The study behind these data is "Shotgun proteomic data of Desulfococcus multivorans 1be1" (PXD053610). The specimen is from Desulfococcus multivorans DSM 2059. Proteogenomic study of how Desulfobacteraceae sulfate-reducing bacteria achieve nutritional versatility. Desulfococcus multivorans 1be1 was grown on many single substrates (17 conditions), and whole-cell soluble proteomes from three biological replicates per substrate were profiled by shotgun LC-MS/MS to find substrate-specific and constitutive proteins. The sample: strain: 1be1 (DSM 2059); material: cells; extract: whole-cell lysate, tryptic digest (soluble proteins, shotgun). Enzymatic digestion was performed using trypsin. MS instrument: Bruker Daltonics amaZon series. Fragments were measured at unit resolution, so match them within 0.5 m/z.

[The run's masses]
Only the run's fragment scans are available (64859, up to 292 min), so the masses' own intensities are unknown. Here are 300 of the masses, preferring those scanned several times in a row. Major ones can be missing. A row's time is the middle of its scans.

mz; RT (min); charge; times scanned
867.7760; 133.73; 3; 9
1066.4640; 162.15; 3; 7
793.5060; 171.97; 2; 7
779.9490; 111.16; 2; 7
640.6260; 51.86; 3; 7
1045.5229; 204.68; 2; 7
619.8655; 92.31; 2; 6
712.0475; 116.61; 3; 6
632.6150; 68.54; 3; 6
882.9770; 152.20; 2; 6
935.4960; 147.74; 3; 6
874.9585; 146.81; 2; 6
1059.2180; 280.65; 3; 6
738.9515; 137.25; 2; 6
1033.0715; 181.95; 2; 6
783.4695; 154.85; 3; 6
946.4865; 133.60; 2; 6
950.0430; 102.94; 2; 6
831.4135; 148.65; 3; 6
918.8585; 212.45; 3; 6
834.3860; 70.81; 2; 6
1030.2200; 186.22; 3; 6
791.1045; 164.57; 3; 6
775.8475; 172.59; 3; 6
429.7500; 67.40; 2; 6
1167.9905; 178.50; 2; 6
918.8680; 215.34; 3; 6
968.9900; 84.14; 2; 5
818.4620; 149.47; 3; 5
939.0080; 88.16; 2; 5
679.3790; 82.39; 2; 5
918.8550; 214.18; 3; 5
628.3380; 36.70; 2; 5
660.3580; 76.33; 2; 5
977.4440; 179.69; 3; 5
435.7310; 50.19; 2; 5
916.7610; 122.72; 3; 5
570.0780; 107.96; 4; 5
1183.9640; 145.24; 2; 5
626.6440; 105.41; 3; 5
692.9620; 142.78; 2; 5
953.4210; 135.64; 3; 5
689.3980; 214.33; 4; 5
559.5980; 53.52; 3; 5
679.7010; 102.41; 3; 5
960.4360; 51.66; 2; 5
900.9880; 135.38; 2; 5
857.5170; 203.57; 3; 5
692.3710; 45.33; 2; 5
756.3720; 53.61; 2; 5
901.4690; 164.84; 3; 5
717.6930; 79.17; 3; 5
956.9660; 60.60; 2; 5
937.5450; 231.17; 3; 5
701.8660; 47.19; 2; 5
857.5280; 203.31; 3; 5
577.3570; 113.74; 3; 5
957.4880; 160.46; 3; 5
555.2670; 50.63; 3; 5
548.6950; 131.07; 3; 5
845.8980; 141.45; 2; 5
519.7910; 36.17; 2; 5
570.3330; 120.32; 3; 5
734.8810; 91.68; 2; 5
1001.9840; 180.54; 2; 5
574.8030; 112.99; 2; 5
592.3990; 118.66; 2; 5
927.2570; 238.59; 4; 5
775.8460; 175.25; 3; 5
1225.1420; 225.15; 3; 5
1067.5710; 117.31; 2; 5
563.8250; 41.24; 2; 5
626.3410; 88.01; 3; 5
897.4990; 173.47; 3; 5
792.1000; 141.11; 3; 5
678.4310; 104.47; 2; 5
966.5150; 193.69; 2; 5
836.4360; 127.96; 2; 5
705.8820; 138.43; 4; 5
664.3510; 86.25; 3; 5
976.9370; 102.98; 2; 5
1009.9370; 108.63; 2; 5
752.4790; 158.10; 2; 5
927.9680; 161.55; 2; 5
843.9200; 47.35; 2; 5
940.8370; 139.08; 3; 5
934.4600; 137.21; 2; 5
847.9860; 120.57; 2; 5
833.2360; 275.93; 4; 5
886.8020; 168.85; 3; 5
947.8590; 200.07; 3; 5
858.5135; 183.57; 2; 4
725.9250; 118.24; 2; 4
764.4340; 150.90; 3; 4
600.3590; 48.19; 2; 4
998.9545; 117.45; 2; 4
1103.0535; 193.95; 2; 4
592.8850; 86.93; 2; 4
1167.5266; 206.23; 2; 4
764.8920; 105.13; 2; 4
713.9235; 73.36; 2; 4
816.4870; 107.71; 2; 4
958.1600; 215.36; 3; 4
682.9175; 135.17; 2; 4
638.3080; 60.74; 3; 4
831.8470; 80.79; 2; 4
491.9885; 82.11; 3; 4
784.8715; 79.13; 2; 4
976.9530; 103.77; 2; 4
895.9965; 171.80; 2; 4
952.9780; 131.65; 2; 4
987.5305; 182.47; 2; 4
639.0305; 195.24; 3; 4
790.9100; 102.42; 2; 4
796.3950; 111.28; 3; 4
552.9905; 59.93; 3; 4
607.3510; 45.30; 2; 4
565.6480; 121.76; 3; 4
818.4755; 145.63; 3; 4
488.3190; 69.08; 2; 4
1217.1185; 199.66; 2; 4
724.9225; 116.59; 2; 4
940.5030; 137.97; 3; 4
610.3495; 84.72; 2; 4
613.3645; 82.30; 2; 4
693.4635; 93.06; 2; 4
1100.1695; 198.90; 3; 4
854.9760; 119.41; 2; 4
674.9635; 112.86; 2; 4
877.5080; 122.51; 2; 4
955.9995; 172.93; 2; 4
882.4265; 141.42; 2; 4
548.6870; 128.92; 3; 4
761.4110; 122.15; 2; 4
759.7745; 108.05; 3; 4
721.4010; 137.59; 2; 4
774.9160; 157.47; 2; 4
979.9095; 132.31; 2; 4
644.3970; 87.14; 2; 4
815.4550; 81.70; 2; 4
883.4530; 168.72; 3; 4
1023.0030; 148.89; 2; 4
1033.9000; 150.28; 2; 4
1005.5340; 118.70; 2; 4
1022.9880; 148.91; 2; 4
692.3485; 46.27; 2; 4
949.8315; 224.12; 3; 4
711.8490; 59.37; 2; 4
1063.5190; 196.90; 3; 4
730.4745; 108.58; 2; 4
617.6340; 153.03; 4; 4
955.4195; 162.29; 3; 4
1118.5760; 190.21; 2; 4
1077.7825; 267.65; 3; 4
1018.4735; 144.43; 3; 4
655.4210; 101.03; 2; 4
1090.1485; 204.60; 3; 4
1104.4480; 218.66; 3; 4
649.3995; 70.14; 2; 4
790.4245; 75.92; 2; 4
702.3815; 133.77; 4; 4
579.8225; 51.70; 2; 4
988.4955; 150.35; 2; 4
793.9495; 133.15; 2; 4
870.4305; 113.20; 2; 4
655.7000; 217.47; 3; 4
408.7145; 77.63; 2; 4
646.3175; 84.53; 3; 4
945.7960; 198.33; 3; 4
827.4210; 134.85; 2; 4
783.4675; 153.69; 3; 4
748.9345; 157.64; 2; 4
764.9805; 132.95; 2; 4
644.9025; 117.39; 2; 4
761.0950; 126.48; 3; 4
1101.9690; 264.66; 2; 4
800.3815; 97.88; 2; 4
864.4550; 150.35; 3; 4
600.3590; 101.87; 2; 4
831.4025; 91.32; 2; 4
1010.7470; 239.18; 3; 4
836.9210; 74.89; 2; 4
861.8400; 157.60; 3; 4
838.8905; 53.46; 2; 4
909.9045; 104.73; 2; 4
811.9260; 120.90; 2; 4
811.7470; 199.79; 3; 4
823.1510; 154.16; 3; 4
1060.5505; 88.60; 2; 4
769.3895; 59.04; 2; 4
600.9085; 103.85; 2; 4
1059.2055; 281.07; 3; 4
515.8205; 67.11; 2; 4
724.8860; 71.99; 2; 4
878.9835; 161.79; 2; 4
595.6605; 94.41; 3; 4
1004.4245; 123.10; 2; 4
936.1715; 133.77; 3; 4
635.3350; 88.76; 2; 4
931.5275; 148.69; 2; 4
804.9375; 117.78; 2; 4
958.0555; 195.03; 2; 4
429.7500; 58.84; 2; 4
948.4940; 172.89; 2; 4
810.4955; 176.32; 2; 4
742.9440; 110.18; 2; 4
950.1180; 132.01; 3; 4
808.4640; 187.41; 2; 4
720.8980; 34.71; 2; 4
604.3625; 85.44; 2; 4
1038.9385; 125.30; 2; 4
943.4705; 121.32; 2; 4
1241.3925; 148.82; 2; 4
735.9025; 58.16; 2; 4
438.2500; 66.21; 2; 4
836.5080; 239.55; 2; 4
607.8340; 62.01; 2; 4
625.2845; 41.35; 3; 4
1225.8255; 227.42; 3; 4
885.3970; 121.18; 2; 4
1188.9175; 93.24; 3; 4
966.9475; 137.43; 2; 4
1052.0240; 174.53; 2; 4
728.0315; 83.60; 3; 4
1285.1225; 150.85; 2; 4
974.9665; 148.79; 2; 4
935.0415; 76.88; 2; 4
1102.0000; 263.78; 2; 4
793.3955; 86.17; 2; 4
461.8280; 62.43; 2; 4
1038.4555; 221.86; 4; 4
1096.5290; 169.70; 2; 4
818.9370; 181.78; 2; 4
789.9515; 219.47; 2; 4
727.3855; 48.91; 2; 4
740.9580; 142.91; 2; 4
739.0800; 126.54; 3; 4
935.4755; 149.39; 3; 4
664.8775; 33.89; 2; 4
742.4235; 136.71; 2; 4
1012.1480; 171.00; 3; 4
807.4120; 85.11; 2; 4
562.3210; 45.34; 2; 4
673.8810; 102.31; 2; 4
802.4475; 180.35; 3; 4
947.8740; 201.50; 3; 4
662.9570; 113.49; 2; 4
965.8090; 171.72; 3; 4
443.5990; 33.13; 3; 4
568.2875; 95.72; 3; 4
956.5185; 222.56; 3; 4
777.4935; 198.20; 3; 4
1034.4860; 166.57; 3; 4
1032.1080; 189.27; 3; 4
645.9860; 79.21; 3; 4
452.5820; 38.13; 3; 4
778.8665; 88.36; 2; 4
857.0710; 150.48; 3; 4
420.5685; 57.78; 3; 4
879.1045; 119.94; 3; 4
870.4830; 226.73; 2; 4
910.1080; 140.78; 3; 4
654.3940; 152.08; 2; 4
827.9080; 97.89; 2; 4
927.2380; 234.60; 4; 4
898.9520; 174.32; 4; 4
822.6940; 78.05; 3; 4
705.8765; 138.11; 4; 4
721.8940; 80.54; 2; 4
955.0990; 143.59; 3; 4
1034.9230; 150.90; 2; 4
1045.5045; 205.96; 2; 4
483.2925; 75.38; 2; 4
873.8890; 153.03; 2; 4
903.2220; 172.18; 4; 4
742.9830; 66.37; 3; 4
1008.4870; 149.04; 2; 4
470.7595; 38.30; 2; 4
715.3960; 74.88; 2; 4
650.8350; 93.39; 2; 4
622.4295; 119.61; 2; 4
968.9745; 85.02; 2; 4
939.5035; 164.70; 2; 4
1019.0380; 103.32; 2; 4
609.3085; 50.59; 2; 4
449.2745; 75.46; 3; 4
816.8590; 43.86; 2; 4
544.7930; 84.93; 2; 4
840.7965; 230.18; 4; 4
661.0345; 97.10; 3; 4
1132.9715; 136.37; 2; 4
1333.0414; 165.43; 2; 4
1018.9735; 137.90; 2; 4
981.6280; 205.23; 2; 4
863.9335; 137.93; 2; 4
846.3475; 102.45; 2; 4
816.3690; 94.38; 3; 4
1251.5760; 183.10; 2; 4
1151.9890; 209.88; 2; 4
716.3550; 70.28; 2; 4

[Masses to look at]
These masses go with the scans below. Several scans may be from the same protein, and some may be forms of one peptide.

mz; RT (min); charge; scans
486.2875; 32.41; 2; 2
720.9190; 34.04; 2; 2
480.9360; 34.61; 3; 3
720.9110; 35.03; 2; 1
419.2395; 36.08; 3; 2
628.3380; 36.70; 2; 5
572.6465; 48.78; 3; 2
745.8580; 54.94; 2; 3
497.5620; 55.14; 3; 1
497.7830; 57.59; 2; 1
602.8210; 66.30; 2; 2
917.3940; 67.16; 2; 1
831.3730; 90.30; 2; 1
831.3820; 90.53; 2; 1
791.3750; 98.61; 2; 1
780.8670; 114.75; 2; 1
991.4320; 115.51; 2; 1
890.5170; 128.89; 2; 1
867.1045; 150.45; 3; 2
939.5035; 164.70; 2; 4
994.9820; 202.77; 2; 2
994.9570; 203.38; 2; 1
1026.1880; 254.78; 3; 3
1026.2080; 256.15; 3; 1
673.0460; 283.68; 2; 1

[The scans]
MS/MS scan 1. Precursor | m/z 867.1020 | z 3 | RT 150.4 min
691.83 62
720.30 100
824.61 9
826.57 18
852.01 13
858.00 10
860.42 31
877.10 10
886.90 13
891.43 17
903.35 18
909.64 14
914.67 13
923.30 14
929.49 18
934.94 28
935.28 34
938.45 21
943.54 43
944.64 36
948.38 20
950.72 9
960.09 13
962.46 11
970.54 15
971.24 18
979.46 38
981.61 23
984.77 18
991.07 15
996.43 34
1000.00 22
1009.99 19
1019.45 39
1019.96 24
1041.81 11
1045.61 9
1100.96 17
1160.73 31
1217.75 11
What each peak is:
y12^2: 691.83
y13^2: 720.30
y15^2: 826.57
y7: 929.49
y17^2: 934.94
b9: 948.38
y18^2: 991.07
y19^2: 1019.45
y20^2: 1100.96
b11: 1160.73
b12: 1217.75
Possible sequences:
1. AVDIYGLSEVIGPGVSIEC(cam)HEAQR, 90%

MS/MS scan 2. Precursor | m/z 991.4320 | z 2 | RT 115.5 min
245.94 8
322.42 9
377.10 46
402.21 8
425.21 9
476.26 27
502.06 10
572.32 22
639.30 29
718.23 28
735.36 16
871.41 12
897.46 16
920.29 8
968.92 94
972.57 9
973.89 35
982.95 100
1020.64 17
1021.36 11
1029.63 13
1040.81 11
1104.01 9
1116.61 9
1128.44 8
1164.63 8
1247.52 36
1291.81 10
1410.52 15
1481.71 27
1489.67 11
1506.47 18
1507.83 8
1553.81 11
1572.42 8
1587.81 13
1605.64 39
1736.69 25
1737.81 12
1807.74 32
What each peak is:
y2: 245.94
y3: 377.10
a4: 402.21
y4: 476.26
b6: 572.32
y5: 639.30
b7-17: 718.23
b7: 735.36
b10: 1128.44
y10: 1247.52
y11: 1410.52
y12: 1481.71
b13: 1506.47
b14: 1605.64
b15: 1736.69
b15 13C: 1737.81
b16: 1807.74
Possible sequences:
1. DSNLAAYDYDNTYVMAR, 99%

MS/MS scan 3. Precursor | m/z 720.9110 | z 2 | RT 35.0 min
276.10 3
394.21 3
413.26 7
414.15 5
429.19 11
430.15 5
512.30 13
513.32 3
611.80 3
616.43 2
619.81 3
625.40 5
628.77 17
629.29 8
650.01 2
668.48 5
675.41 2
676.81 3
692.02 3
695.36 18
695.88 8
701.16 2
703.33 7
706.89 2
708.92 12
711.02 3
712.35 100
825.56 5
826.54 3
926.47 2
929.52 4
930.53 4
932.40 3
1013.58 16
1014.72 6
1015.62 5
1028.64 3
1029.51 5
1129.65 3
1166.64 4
What each peak is:
y2: 276.10
y3: 413.26
y4: 512.30
y4 13C: 513.32
b7: 616.43
y5: 625.40
y12^2: 628.77
prec-18^2: 712.35
y7: 825.56
y7 13C: 826.54
y8: 926.47
b10: 929.52
y9: 1013.58
y9 13C: 1014.72
b11: 1028.64
Possible sequences:
1. GKGANSTVTIVHTR, 99%

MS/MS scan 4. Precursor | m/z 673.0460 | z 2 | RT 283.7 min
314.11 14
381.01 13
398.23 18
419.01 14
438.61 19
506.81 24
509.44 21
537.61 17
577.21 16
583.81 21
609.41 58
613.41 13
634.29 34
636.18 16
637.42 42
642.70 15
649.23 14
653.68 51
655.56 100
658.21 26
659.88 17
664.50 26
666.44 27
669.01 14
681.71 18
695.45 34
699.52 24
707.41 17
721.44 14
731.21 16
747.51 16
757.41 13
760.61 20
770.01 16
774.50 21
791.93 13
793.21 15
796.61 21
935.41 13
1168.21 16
What each peak is: no ion series assigned
Possible sequences: none found

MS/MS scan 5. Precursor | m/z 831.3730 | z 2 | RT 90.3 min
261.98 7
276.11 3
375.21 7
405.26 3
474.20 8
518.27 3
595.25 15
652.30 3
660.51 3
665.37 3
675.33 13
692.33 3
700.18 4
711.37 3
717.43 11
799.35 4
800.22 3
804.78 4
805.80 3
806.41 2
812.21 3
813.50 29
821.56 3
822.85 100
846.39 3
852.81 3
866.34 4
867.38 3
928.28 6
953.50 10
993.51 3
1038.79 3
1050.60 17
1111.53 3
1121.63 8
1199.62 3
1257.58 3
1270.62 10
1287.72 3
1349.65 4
What each peak is:
y2: 276.11
y3: 405.26
y4: 518.27
y5: 665.37
b7-17: 692.33
prec-18^2: 822.85
b9-17: 866.34
y8: 953.50
y10: 1111.53
b12: 1257.58
Possible sequences:
1. DFNSSGTSSNFLETR, 99%

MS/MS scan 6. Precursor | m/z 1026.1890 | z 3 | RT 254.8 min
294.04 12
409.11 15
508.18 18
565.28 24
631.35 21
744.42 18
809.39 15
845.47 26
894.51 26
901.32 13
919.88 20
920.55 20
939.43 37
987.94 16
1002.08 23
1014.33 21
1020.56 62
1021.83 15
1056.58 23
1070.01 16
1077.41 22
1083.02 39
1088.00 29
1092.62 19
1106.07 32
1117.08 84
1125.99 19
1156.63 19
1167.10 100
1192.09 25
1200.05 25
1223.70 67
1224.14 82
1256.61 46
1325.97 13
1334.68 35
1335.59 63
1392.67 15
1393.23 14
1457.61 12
What each peak is:
y2: 294.04
y3: 409.11
y4: 508.18
y5: 565.28
b6: 631.35
b7: 744.42
b8: 845.47
y8: 894.51
y26^3: 919.88
y28^3: 987.94
prec-18^3: 1020.56
b20^2: 1056.58
b21-18^2: 1083.02
y20^2: 1088.00
y22^2: 1167.10
b23^2: 1200.05
y23^2: 1224.14
b24^2: 1256.61
b26-18^2: 1325.97
b26^2: 1334.68
b27^2: 1392.67
Possible sequences:
1. DFGPTILTGTPSYVLHLAEVASELGVDFK, 90%

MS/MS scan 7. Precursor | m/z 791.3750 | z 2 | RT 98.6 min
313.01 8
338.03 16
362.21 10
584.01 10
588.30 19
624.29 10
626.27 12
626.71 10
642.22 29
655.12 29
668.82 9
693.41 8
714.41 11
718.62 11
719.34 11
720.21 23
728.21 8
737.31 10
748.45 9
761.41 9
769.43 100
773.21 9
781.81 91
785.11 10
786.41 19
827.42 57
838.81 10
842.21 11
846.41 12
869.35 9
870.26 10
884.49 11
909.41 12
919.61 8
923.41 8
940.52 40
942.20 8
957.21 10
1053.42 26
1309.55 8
What each peak is:
b4-18: 313.01
y2: 338.03
b7-18: 624.29
y10^2: 626.27
b7: 642.22
y11^2: 655.12
y12^2: 719.34
b8-18: 737.31
y6: 827.42
b9: 884.49
y7-17: 923.41
y7: 940.52
y8: 1053.42
Possible sequences:
1. SGEGPTLIEC(cam)VTYR, 99%

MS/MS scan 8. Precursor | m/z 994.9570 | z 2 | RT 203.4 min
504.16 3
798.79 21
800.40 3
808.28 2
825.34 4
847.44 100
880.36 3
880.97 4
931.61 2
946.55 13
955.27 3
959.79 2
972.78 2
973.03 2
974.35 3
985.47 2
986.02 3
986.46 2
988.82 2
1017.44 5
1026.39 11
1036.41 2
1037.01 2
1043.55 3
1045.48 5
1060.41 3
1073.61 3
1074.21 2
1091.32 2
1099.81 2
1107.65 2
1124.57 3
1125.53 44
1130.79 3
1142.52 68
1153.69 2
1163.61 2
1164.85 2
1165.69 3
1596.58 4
What each peak is:
y4: 504.16
y14^2: 798.79
b7-17: 808.28
b7: 825.34
y7: 847.44
y15^2: 880.36
y8: 946.55
b8-17: 955.27
prec-18^2: 986.02
y9: 1017.44
b9-17: 1026.39
b9: 1043.55
b10-18: 1124.57
b10-17: 1125.53
b10: 1142.52
Possible sequences:
1. DNYPFGMFAVPMDMVVR, 90%

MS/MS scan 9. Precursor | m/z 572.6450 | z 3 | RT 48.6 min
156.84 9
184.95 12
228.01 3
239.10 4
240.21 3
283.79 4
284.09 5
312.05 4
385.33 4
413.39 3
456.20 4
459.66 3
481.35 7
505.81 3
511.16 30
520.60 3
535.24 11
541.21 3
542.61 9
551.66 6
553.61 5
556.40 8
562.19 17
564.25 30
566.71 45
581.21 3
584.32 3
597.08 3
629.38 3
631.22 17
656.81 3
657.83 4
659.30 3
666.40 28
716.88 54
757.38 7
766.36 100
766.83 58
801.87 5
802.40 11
What each peak is:
b2: 184.95
b3: 284.09
b4: 385.33
b5: 456.20
y15^3: 511.16
y16^3: 535.24
a6: 556.40
b6: 584.32
y12^2: 631.22
y13^2: 666.40
y14^2: 716.88
y15^2: 766.36
y16^2: 802.40
Possible sequences:
1. LAVTAQSSGLDESGRPK, 90%

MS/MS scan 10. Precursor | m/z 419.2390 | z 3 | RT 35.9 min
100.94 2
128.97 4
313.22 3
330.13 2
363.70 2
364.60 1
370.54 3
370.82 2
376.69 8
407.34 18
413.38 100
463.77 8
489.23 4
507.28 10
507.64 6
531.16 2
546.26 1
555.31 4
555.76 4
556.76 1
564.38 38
What each peak is:
b2: 128.97
y10^3: 376.69
y8^2: 463.77
y9^2: 507.28
y10-18^2: 555.31
y10^2: 564.38
Possible sequences:
1. GANSTVTIVHTR, 99%

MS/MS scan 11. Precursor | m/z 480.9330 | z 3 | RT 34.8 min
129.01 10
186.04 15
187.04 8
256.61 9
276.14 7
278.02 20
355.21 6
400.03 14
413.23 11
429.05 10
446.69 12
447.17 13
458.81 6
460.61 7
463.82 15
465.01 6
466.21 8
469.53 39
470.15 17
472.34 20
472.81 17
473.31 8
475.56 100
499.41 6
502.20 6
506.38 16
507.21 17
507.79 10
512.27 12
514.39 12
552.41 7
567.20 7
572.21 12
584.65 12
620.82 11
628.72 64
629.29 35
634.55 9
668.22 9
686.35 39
The same neutral mass as scan 3, in a different charge state and at about the same time. Recurring here: scan 3's y2, y3, y4 and y12^2.
What each peak is:
b2: 186.04
y4^2: 256.61
y2: 276.14
y3: 413.23
y8^2: 463.82
y9^2: 507.21
y4: 512.27
y12^2: 628.72
Possible sequences:
1. GKGANSTVTIVHTR, 90%

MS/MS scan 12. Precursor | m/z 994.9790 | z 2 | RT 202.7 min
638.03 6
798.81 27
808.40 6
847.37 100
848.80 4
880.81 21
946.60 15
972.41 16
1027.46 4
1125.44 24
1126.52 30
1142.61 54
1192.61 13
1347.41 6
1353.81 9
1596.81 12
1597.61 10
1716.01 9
The same precursor as scan 8. Recurring here: that scan's b10, y7, y8, y14^2 and y15^2.
What each peak is:
y14^2: 798.81
b7-17: 808.40
y7: 847.37
y15^2: 880.81
y8: 946.60
b8: 972.41
b10-17: 1125.44
b10: 1142.61
b12-17: 1353.81
y14: 1596.81
b15: 1716.01
Possible sequences:
1. DNYPFGMFAVPMDMVVR, 90%

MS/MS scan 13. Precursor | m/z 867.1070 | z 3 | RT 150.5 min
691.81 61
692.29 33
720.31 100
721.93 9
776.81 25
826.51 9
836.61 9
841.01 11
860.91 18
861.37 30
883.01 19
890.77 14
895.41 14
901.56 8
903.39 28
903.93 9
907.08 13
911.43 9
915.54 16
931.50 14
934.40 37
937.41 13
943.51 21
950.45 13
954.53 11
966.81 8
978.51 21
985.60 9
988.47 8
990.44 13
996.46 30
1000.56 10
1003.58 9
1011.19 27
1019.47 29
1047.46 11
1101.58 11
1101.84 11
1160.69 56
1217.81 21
Same precursor as scan 1 and at about the same time. Shared peaks include scan 1's b11, b12, y12^2, y13^2 and y15^2.
What each peak is:
y12^2: 691.81
y13^2: 720.31
y14^2: 776.81
y15^2: 826.51
prec-18^3: 861.37
y7-18: 911.43
y17^2: 934.40
b10: 1047.46
b11: 1160.69
b12: 1217.81
Possible sequences:
1. AVDIYGLSEVIGPGVSIEC(cam)HEAQR, 90%

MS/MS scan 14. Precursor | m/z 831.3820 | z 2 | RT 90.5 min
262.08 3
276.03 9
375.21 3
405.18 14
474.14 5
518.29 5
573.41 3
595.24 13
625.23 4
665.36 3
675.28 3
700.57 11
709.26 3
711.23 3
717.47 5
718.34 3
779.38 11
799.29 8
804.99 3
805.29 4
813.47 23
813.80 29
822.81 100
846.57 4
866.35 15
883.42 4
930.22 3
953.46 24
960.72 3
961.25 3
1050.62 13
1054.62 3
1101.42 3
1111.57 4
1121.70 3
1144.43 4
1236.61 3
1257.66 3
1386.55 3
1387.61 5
The same precursor as scan 5 and at about the same time. The peaks in common include that scan's b12, y2, y3, y4, y5, y8 and y10.
What each peak is:
y2: 276.03
y3: 405.18
y4: 518.29
y5: 665.36
y13^2: 700.57
b7: 709.26
y6: 779.38
prec-18^2: 822.81
y7: 866.35
b9: 883.42
y8: 953.46
y9: 1054.62
y10: 1111.57
b11: 1144.43
b12: 1257.66
b13: 1386.55
Possible sequences:
1. DFNSSGTSSNFLETR, 99%

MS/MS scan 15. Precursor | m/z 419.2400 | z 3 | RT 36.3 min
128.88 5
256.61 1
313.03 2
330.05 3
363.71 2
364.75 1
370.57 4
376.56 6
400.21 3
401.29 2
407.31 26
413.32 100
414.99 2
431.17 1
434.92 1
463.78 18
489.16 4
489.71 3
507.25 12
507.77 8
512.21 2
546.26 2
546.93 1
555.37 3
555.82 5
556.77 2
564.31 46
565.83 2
Same precursor as scan 10 and at about the same time. Shared peaks include scan 10's b2, y8^2, y9^2 and y10^2.
What each peak is:
b2: 128.88
b4: 330.05
y8^2: 463.78
y9^2: 507.25
y10-18^2: 555.37
y10^2: 564.31
Possible sequences:
1. GANSTVTIVHTR, 99%

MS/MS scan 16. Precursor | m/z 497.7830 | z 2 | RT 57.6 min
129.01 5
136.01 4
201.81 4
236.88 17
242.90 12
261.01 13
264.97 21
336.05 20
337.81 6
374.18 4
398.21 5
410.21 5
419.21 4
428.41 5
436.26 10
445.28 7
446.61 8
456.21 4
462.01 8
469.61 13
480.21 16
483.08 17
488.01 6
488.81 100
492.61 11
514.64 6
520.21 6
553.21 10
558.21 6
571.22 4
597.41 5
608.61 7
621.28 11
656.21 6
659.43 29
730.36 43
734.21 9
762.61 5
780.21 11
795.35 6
What each peak is:
y1-18: 129.01
Y immonium: 136.01
a2: 236.88
y2-18: 242.90
y2: 261.01
b2: 264.97
b3: 336.05
y3: 374.18
b4-18: 419.21
y4: 445.28
prec-18^2: 488.81
y5: 558.21
b6: 621.28
y6: 659.43
y7: 730.36
b7: 734.21
Possible sequences:
1. TYATLALNK, 99%

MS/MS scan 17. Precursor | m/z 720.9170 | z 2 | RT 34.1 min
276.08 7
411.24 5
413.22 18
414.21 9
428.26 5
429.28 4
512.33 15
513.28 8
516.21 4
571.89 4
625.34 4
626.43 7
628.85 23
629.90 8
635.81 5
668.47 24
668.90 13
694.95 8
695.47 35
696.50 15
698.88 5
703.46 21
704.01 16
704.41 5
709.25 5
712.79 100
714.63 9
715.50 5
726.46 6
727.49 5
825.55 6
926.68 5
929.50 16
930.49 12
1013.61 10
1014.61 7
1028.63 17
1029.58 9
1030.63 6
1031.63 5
The same precursor as scan 3. The peaks in common include scan 3's b11, y2, y3, y4, y5, y7, y8 and y9.
What each peak is:
y2: 276.08
b5-17: 411.24
y3: 413.22
b5: 428.26
y4: 512.33
y5: 625.34
prec-17^2: 712.79
y6: 726.46
y7: 825.55
y8: 926.68
b10: 929.50
b10 13C: 930.49
y9: 1013.61
y9 13C: 1014.61
b11: 1028.63
b11 13C: 1029.58
Possible sequences:
1. GKGANSTVTIVHTR, 99%

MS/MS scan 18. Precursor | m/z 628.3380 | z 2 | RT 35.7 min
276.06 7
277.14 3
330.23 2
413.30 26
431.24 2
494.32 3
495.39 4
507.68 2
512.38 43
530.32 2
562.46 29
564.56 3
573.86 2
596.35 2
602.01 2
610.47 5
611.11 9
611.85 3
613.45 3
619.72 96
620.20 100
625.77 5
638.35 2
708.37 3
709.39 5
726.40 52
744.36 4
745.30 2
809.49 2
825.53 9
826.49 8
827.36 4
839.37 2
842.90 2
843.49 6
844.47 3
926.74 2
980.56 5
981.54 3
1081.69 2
Relative to scan 11, the neutral mass is about 185.12 Da lighter. Recurring here: scan 11's y2, y3 and y4.
What each peak is:
y2: 276.06
b4: 330.23
y3: 413.30
b5: 431.24
y4-18: 494.32
y4-17: 495.39
y4: 512.38
b6: 530.32
y10^2: 564.56
b7-18: 613.45
prec-18^2: 619.72
prec-17^2: 620.20
y6-18: 708.37
y6-17: 709.39
y6: 726.40
b8: 744.36
b8 13C: 745.30
y7: 825.53
b9: 843.49
b9 13C: 844.47
b10: 980.56
b10 13C: 981.54
b11: 1081.69
Possible sequences:
1. GANSTVTIVHTR, 99%

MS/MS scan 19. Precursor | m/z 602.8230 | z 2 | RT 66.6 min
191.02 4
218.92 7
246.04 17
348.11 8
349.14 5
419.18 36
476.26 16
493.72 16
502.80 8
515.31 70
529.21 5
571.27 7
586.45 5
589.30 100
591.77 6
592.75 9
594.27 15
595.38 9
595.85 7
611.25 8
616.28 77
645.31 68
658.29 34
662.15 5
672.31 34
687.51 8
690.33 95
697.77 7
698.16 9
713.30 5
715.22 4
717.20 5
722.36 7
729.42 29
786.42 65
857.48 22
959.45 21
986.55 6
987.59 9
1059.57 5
What each peak is:
a2: 191.02
y2: 246.04
b3: 348.11
b4: 419.18
b5: 476.26
y10^2: 493.72
y5: 515.31
y11^2: 529.21
b6-18: 571.27
b6: 589.30
y6: 616.28
b7-18: 672.31
b7: 690.33
y7: 729.42
y8: 786.42
y9: 857.48
b10: 959.45
y10: 986.55
Possible sequences:
1. FAEAGITPGDVK, 99%

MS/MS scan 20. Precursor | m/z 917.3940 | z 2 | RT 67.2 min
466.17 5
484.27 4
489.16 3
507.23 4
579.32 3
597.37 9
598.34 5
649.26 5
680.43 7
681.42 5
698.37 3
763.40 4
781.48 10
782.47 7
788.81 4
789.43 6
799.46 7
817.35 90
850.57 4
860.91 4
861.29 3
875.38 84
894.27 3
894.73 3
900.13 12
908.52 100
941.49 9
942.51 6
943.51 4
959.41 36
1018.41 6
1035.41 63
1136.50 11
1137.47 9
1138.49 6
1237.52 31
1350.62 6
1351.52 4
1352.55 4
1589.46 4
What each peak is:
b5-18: 466.17
b5: 484.27
y4: 489.16
b6-18: 579.32
b6: 597.37
y5: 649.26
b7-18: 680.43
b7: 698.37
b8-18: 781.48
y13^2: 788.81
b8: 799.46
y14^2: 817.35
y15^2: 860.91
y7: 875.38
prec-18^2: 908.52
b9-18: 941.49
b9-18 13C: 942.51
b9: 959.41
y8-17: 1018.41
y8: 1035.41
y9: 1136.50
y9 13C: 1137.47
y10: 1237.52
y11: 1350.62
y11 13C: 1351.52
Possible sequences:
1. ISGPELTTC(cam)PEC(cam)NEAR, 99%

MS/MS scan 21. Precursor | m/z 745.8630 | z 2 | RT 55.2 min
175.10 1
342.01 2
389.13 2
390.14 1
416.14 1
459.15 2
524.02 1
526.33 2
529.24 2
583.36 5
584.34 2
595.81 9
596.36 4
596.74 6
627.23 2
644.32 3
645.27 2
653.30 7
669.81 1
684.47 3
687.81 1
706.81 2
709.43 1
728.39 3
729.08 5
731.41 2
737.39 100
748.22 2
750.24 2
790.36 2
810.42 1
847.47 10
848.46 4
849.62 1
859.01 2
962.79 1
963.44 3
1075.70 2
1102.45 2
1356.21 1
What each peak is:
y1: 175.10
y3: 389.13
b4: 416.14
y4: 526.33
y5: 583.36
y5 13C: 584.34
y10^2: 595.81
b6: 644.32
y11^2: 653.30
y6: 684.47
b7-17: 790.36
y7: 847.47
y7 13C: 848.46
b10: 1102.45
Possible sequences:
1. NADDLDYTGHTLR, 99%

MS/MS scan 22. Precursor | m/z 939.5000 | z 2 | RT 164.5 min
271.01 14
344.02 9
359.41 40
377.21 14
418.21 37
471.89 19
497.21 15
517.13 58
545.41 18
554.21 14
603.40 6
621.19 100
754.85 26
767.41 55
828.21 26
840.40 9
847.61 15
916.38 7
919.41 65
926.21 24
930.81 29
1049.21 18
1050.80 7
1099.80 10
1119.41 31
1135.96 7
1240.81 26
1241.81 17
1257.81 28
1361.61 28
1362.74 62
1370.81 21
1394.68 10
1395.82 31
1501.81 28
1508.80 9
What each peak is:
b3: 271.01
y3: 377.21
b5: 517.13
y5-18: 603.40
y5: 621.19
y13^2: 754.85
y8-17: 919.41
y9: 1049.21
b12: 1257.81
y12: 1361.61
b13: 1370.81
b14: 1501.81
y13: 1508.80
Possible sequences:
1. GVNVFPSQIESVLMETK, 90%

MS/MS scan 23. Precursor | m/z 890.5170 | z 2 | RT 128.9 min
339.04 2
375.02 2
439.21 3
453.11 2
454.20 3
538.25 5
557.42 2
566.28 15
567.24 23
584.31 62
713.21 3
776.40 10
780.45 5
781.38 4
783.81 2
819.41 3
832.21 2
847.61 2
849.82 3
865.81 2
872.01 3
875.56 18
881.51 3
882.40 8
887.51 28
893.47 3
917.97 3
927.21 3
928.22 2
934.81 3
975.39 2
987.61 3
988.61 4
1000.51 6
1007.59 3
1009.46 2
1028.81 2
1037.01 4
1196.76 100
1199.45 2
What each peak is:
b3-18: 339.04
b4-17: 454.20
b5-18: 566.28
b5-17: 567.24
b5: 584.31
y15^2: 776.40
b7: 780.45
b8-18: 875.56
prec-18^2: 881.51
y9: 887.51
b8: 893.47
y10: 1000.51
y12: 1196.76
Possible sequences:
1. EVQNIPVIPSGSLALDK, 90%

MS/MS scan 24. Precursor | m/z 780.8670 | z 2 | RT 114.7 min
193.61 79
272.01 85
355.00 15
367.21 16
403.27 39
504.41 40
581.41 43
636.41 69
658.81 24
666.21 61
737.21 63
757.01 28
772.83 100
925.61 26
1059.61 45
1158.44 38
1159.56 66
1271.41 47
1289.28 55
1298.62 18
What each peak is:
y2: 272.01
y3: 403.27
y4: 504.41
b5: 636.41
y10^2: 658.81
prec-17^2: 772.83
y7: 925.61
b9: 1158.44
y10-18: 1298.62
Possible sequences:
1. MIYDIEYETMPR, 90%

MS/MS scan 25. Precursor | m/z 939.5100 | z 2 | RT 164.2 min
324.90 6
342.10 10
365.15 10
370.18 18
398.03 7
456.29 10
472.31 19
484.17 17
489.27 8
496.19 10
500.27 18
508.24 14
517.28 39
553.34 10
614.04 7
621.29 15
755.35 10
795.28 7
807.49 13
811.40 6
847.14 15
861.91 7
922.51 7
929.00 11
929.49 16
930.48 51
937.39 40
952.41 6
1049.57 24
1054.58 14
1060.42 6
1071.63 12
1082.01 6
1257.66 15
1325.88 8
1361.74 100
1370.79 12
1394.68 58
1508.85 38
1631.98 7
The same precursor as scan 22 and at about the same time. Recurring here: scan 22's b5, b12, b13, y5, y9, y12 and y13.
What each peak is:
b4: 370.18
a5: 489.27
b5-17: 500.27
y4: 508.24
b5: 517.28
y5: 621.29
y13^2: 755.35
y14-18^2: 795.28
y7: 807.49
b8-18: 811.40
y15^2: 861.91
prec-18^2: 930.48
y9: 1049.57
b10-17: 1054.58
b10: 1071.63
b12: 1257.66
y12: 1361.74
b13: 1370.79
y13: 1508.85
Possible sequences:
1. GVNVFPSQIESVLMETK, 99%

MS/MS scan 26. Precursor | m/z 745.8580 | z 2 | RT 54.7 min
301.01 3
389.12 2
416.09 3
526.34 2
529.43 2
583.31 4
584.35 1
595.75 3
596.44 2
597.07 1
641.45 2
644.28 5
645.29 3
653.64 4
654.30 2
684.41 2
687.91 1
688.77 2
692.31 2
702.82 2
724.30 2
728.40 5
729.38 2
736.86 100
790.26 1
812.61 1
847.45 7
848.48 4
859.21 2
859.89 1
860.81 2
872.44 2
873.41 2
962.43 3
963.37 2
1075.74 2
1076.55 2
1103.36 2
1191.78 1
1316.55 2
The same precursor as scan 21. The peaks in common include scan 21's b4, b6, y4, y5, y7 and y10^2.
What each peak is:
b3: 301.01
b4: 416.09
y4: 526.34
y5: 583.31
y5 13C: 584.35
y10^2: 595.75
b6: 644.28
y12^2: 688.77
prec-18^2: 736.86
b7-17: 790.26
y7: 847.45
y7 13C: 848.48
y8: 962.43
b12: 1316.55
Possible sequences:
1. NADDLDYTGHTLR, 99%

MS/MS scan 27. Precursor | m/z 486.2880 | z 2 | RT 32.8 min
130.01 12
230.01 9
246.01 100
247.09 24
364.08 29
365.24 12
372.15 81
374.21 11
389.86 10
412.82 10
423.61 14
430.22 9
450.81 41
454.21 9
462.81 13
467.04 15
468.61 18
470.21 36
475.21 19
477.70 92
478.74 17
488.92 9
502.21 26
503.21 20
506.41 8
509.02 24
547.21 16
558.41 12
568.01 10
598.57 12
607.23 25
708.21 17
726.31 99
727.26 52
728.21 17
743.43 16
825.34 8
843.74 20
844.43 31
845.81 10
What each peak is: no ion series assigned
Possible sequences: unidentified

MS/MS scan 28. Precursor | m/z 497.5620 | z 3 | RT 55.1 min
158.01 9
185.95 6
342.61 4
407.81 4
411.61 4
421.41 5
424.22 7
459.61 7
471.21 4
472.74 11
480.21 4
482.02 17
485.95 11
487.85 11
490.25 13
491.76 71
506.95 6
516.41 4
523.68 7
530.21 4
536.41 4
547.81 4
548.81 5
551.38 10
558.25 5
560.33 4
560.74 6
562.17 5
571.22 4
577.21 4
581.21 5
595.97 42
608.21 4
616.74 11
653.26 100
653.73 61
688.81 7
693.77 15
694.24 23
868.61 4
What each peak is:
a2 or y1-17: 158.01
b2: 185.95
y6^2: 342.61
y7^2: 424.22
y8-18^2: 472.74
y8^2: 482.02
prec-18^3: 491.76
y10^2: 595.97
y11^2: 653.26
y12^2: 688.81
Possible sequences:
1. NADDLDYTGHTLR, 99%

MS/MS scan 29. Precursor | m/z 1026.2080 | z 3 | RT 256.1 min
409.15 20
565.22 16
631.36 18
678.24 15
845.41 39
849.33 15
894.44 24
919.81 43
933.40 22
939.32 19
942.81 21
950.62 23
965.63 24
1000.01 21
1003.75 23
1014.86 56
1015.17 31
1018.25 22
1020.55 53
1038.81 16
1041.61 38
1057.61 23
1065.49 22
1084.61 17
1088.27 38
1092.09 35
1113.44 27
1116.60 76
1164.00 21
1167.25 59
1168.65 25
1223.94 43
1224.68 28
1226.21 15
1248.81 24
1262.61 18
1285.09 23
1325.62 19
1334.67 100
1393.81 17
The same precursor as scan 6. Shared peaks include that scan's b8, b26^2, y3, y5, y8, y20^2, y22^2 and y23^2.
What each peak is:
y3: 409.15
y5: 565.22
b6: 631.36
y6: 678.24
b8: 845.41
y8: 894.44
b18^2: 942.81
y9: 965.63
b10: 1003.75
prec-18^3: 1020.55
y20^2: 1088.27
b21^2: 1092.09
y21^2: 1116.60
y22^2: 1167.25
y23^2: 1223.94
b25^2: 1285.09
b26^2: 1334.67
Possible sequences:
1. DFGPTILTGTPSYVLHLAEVASELGVDFK, 90%

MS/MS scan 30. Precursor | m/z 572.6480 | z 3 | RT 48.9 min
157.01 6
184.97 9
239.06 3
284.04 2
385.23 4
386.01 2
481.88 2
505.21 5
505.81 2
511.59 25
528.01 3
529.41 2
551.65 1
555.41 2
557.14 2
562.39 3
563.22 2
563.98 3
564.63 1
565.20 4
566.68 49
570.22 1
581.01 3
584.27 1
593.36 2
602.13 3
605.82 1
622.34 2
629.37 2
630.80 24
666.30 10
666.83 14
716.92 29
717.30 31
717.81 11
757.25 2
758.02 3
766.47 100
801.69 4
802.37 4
Same precursor as scan 9 and at about the same time. Shared peaks include scan 9's b2, b4, y12^2, y13^2, y14^2, y15^2 and y15^3.
What each peak is:
a2: 157.01
b2: 184.97
b4: 385.23
y15^3: 511.59
y12^2: 630.80
y13^2: 666.83
y14^2: 717.30
y15^2: 766.47
y16^2: 801.69
Possible sequences:
1. LAVTAQSSGLDESGRPK, 90%

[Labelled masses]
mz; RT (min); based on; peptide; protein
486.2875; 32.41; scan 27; not assigned; -
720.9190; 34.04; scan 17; GKGANSTVTIVHTR; folD
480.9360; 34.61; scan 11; GKGANSTVTIVHTR; folD
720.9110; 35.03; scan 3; GKGANSTVTIVHTR; folD
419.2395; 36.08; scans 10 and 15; GANSTVTIVHTR; folD
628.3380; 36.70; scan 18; GANSTVTIVHTR; folD
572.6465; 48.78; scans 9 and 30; LAVTAQSSGLDESGRPK; PEP-CTERM system associated protein (S7TFR9)
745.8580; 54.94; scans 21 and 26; NADDLDYTGHTLR; PEP-CTERM system associated protein (S7TFR9)
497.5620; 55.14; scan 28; NADDLDYTGHTLR; PEP-CTERM system associated protein (S7TFR9)
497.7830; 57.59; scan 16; TYATLALNK; PEP-CTERM system associated protein (S7TFR9)
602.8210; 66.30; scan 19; FAEAGITPGDVK; Phenylacetate-coenzyme A ligase (S7VJZ9)
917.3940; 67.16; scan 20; ISGPELTTC(cam)PEC(cam)NEAR; rpmF
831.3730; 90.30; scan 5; DFNSSGTSSNFLETR; PEP-CTERM system associated protein (S7TFR9)
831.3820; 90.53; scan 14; DFNSSGTSSNFLETR; PEP-CTERM system associated protein (S7TFR9)
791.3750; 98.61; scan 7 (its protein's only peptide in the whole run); SGEGPTLIEC(cam)VTYR; Pyruvate dehydrogenase E1 component subunit alpha (S7VD66) (rests on one peptide)
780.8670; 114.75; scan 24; MIYDIEYETMPR; Phenylacetate-coenzyme A ligase (S7VJZ9)
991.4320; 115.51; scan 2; DSNLAAYDYDNTYVMAR; PEP-CTERM system associated protein (S7TFR9)
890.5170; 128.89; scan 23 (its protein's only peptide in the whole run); EVQNIPVIPSGSLALDK; recA (rests on one peptide)
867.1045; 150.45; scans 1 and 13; AVDIYGLSEVIGPGVSIEC(cam)HEAQR; Phenylacetate-coenzyme A ligase (S7VJZ9)
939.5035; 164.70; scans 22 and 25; GVNVFPSQIESVLMETK; Phenylacetate-coenzyme A ligase (S7VJZ9)
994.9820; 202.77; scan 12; DNYPFGMFAVPMDMVVR; Phenylacetate-coenzyme A ligase (S7VJZ9)
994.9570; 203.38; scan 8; DNYPFGMFAVPMDMVVR; Phenylacetate-coenzyme A ligase (S7VJZ9)
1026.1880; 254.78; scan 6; DFGPTILTGTPSYVLHLAEVASELGVDFK; Phenylacetate-coenzyme A ligase (S7VJZ9)
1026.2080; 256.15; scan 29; DFGPTILTGTPSYVLHLAEVASELGVDFK; Phenylacetate-coenzyme A ligase (S7VJZ9)
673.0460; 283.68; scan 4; not assigned; -

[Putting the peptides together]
- Scans 1, 6, 8, 12, 13, 19, 22, 24, 25 and 29: 6 peptides of Phenylacetate-coenzyme A ligase (dsmv_0919, S7VJZ9). These scans cover residues 1-12, 41-52, 70-86, 172-200, 230-253 and 335-351 of its 433 residues.
- Scans 2, 5, 9, 14, 16, 21, 26, 28 and 30: 5 peptides of PEP-CTERM system associated protein (dsmv_0782, S7TFR9). These scans cover residues 133-145, 305-345 and 418-434 of its 444 residues.
- Scans 3, 10, 11, 15, 17 and 18: 2 peptides of Bifunctional protein FolD (folD, S7U6M3). These scans cover residues 185-198 of its 303 residues.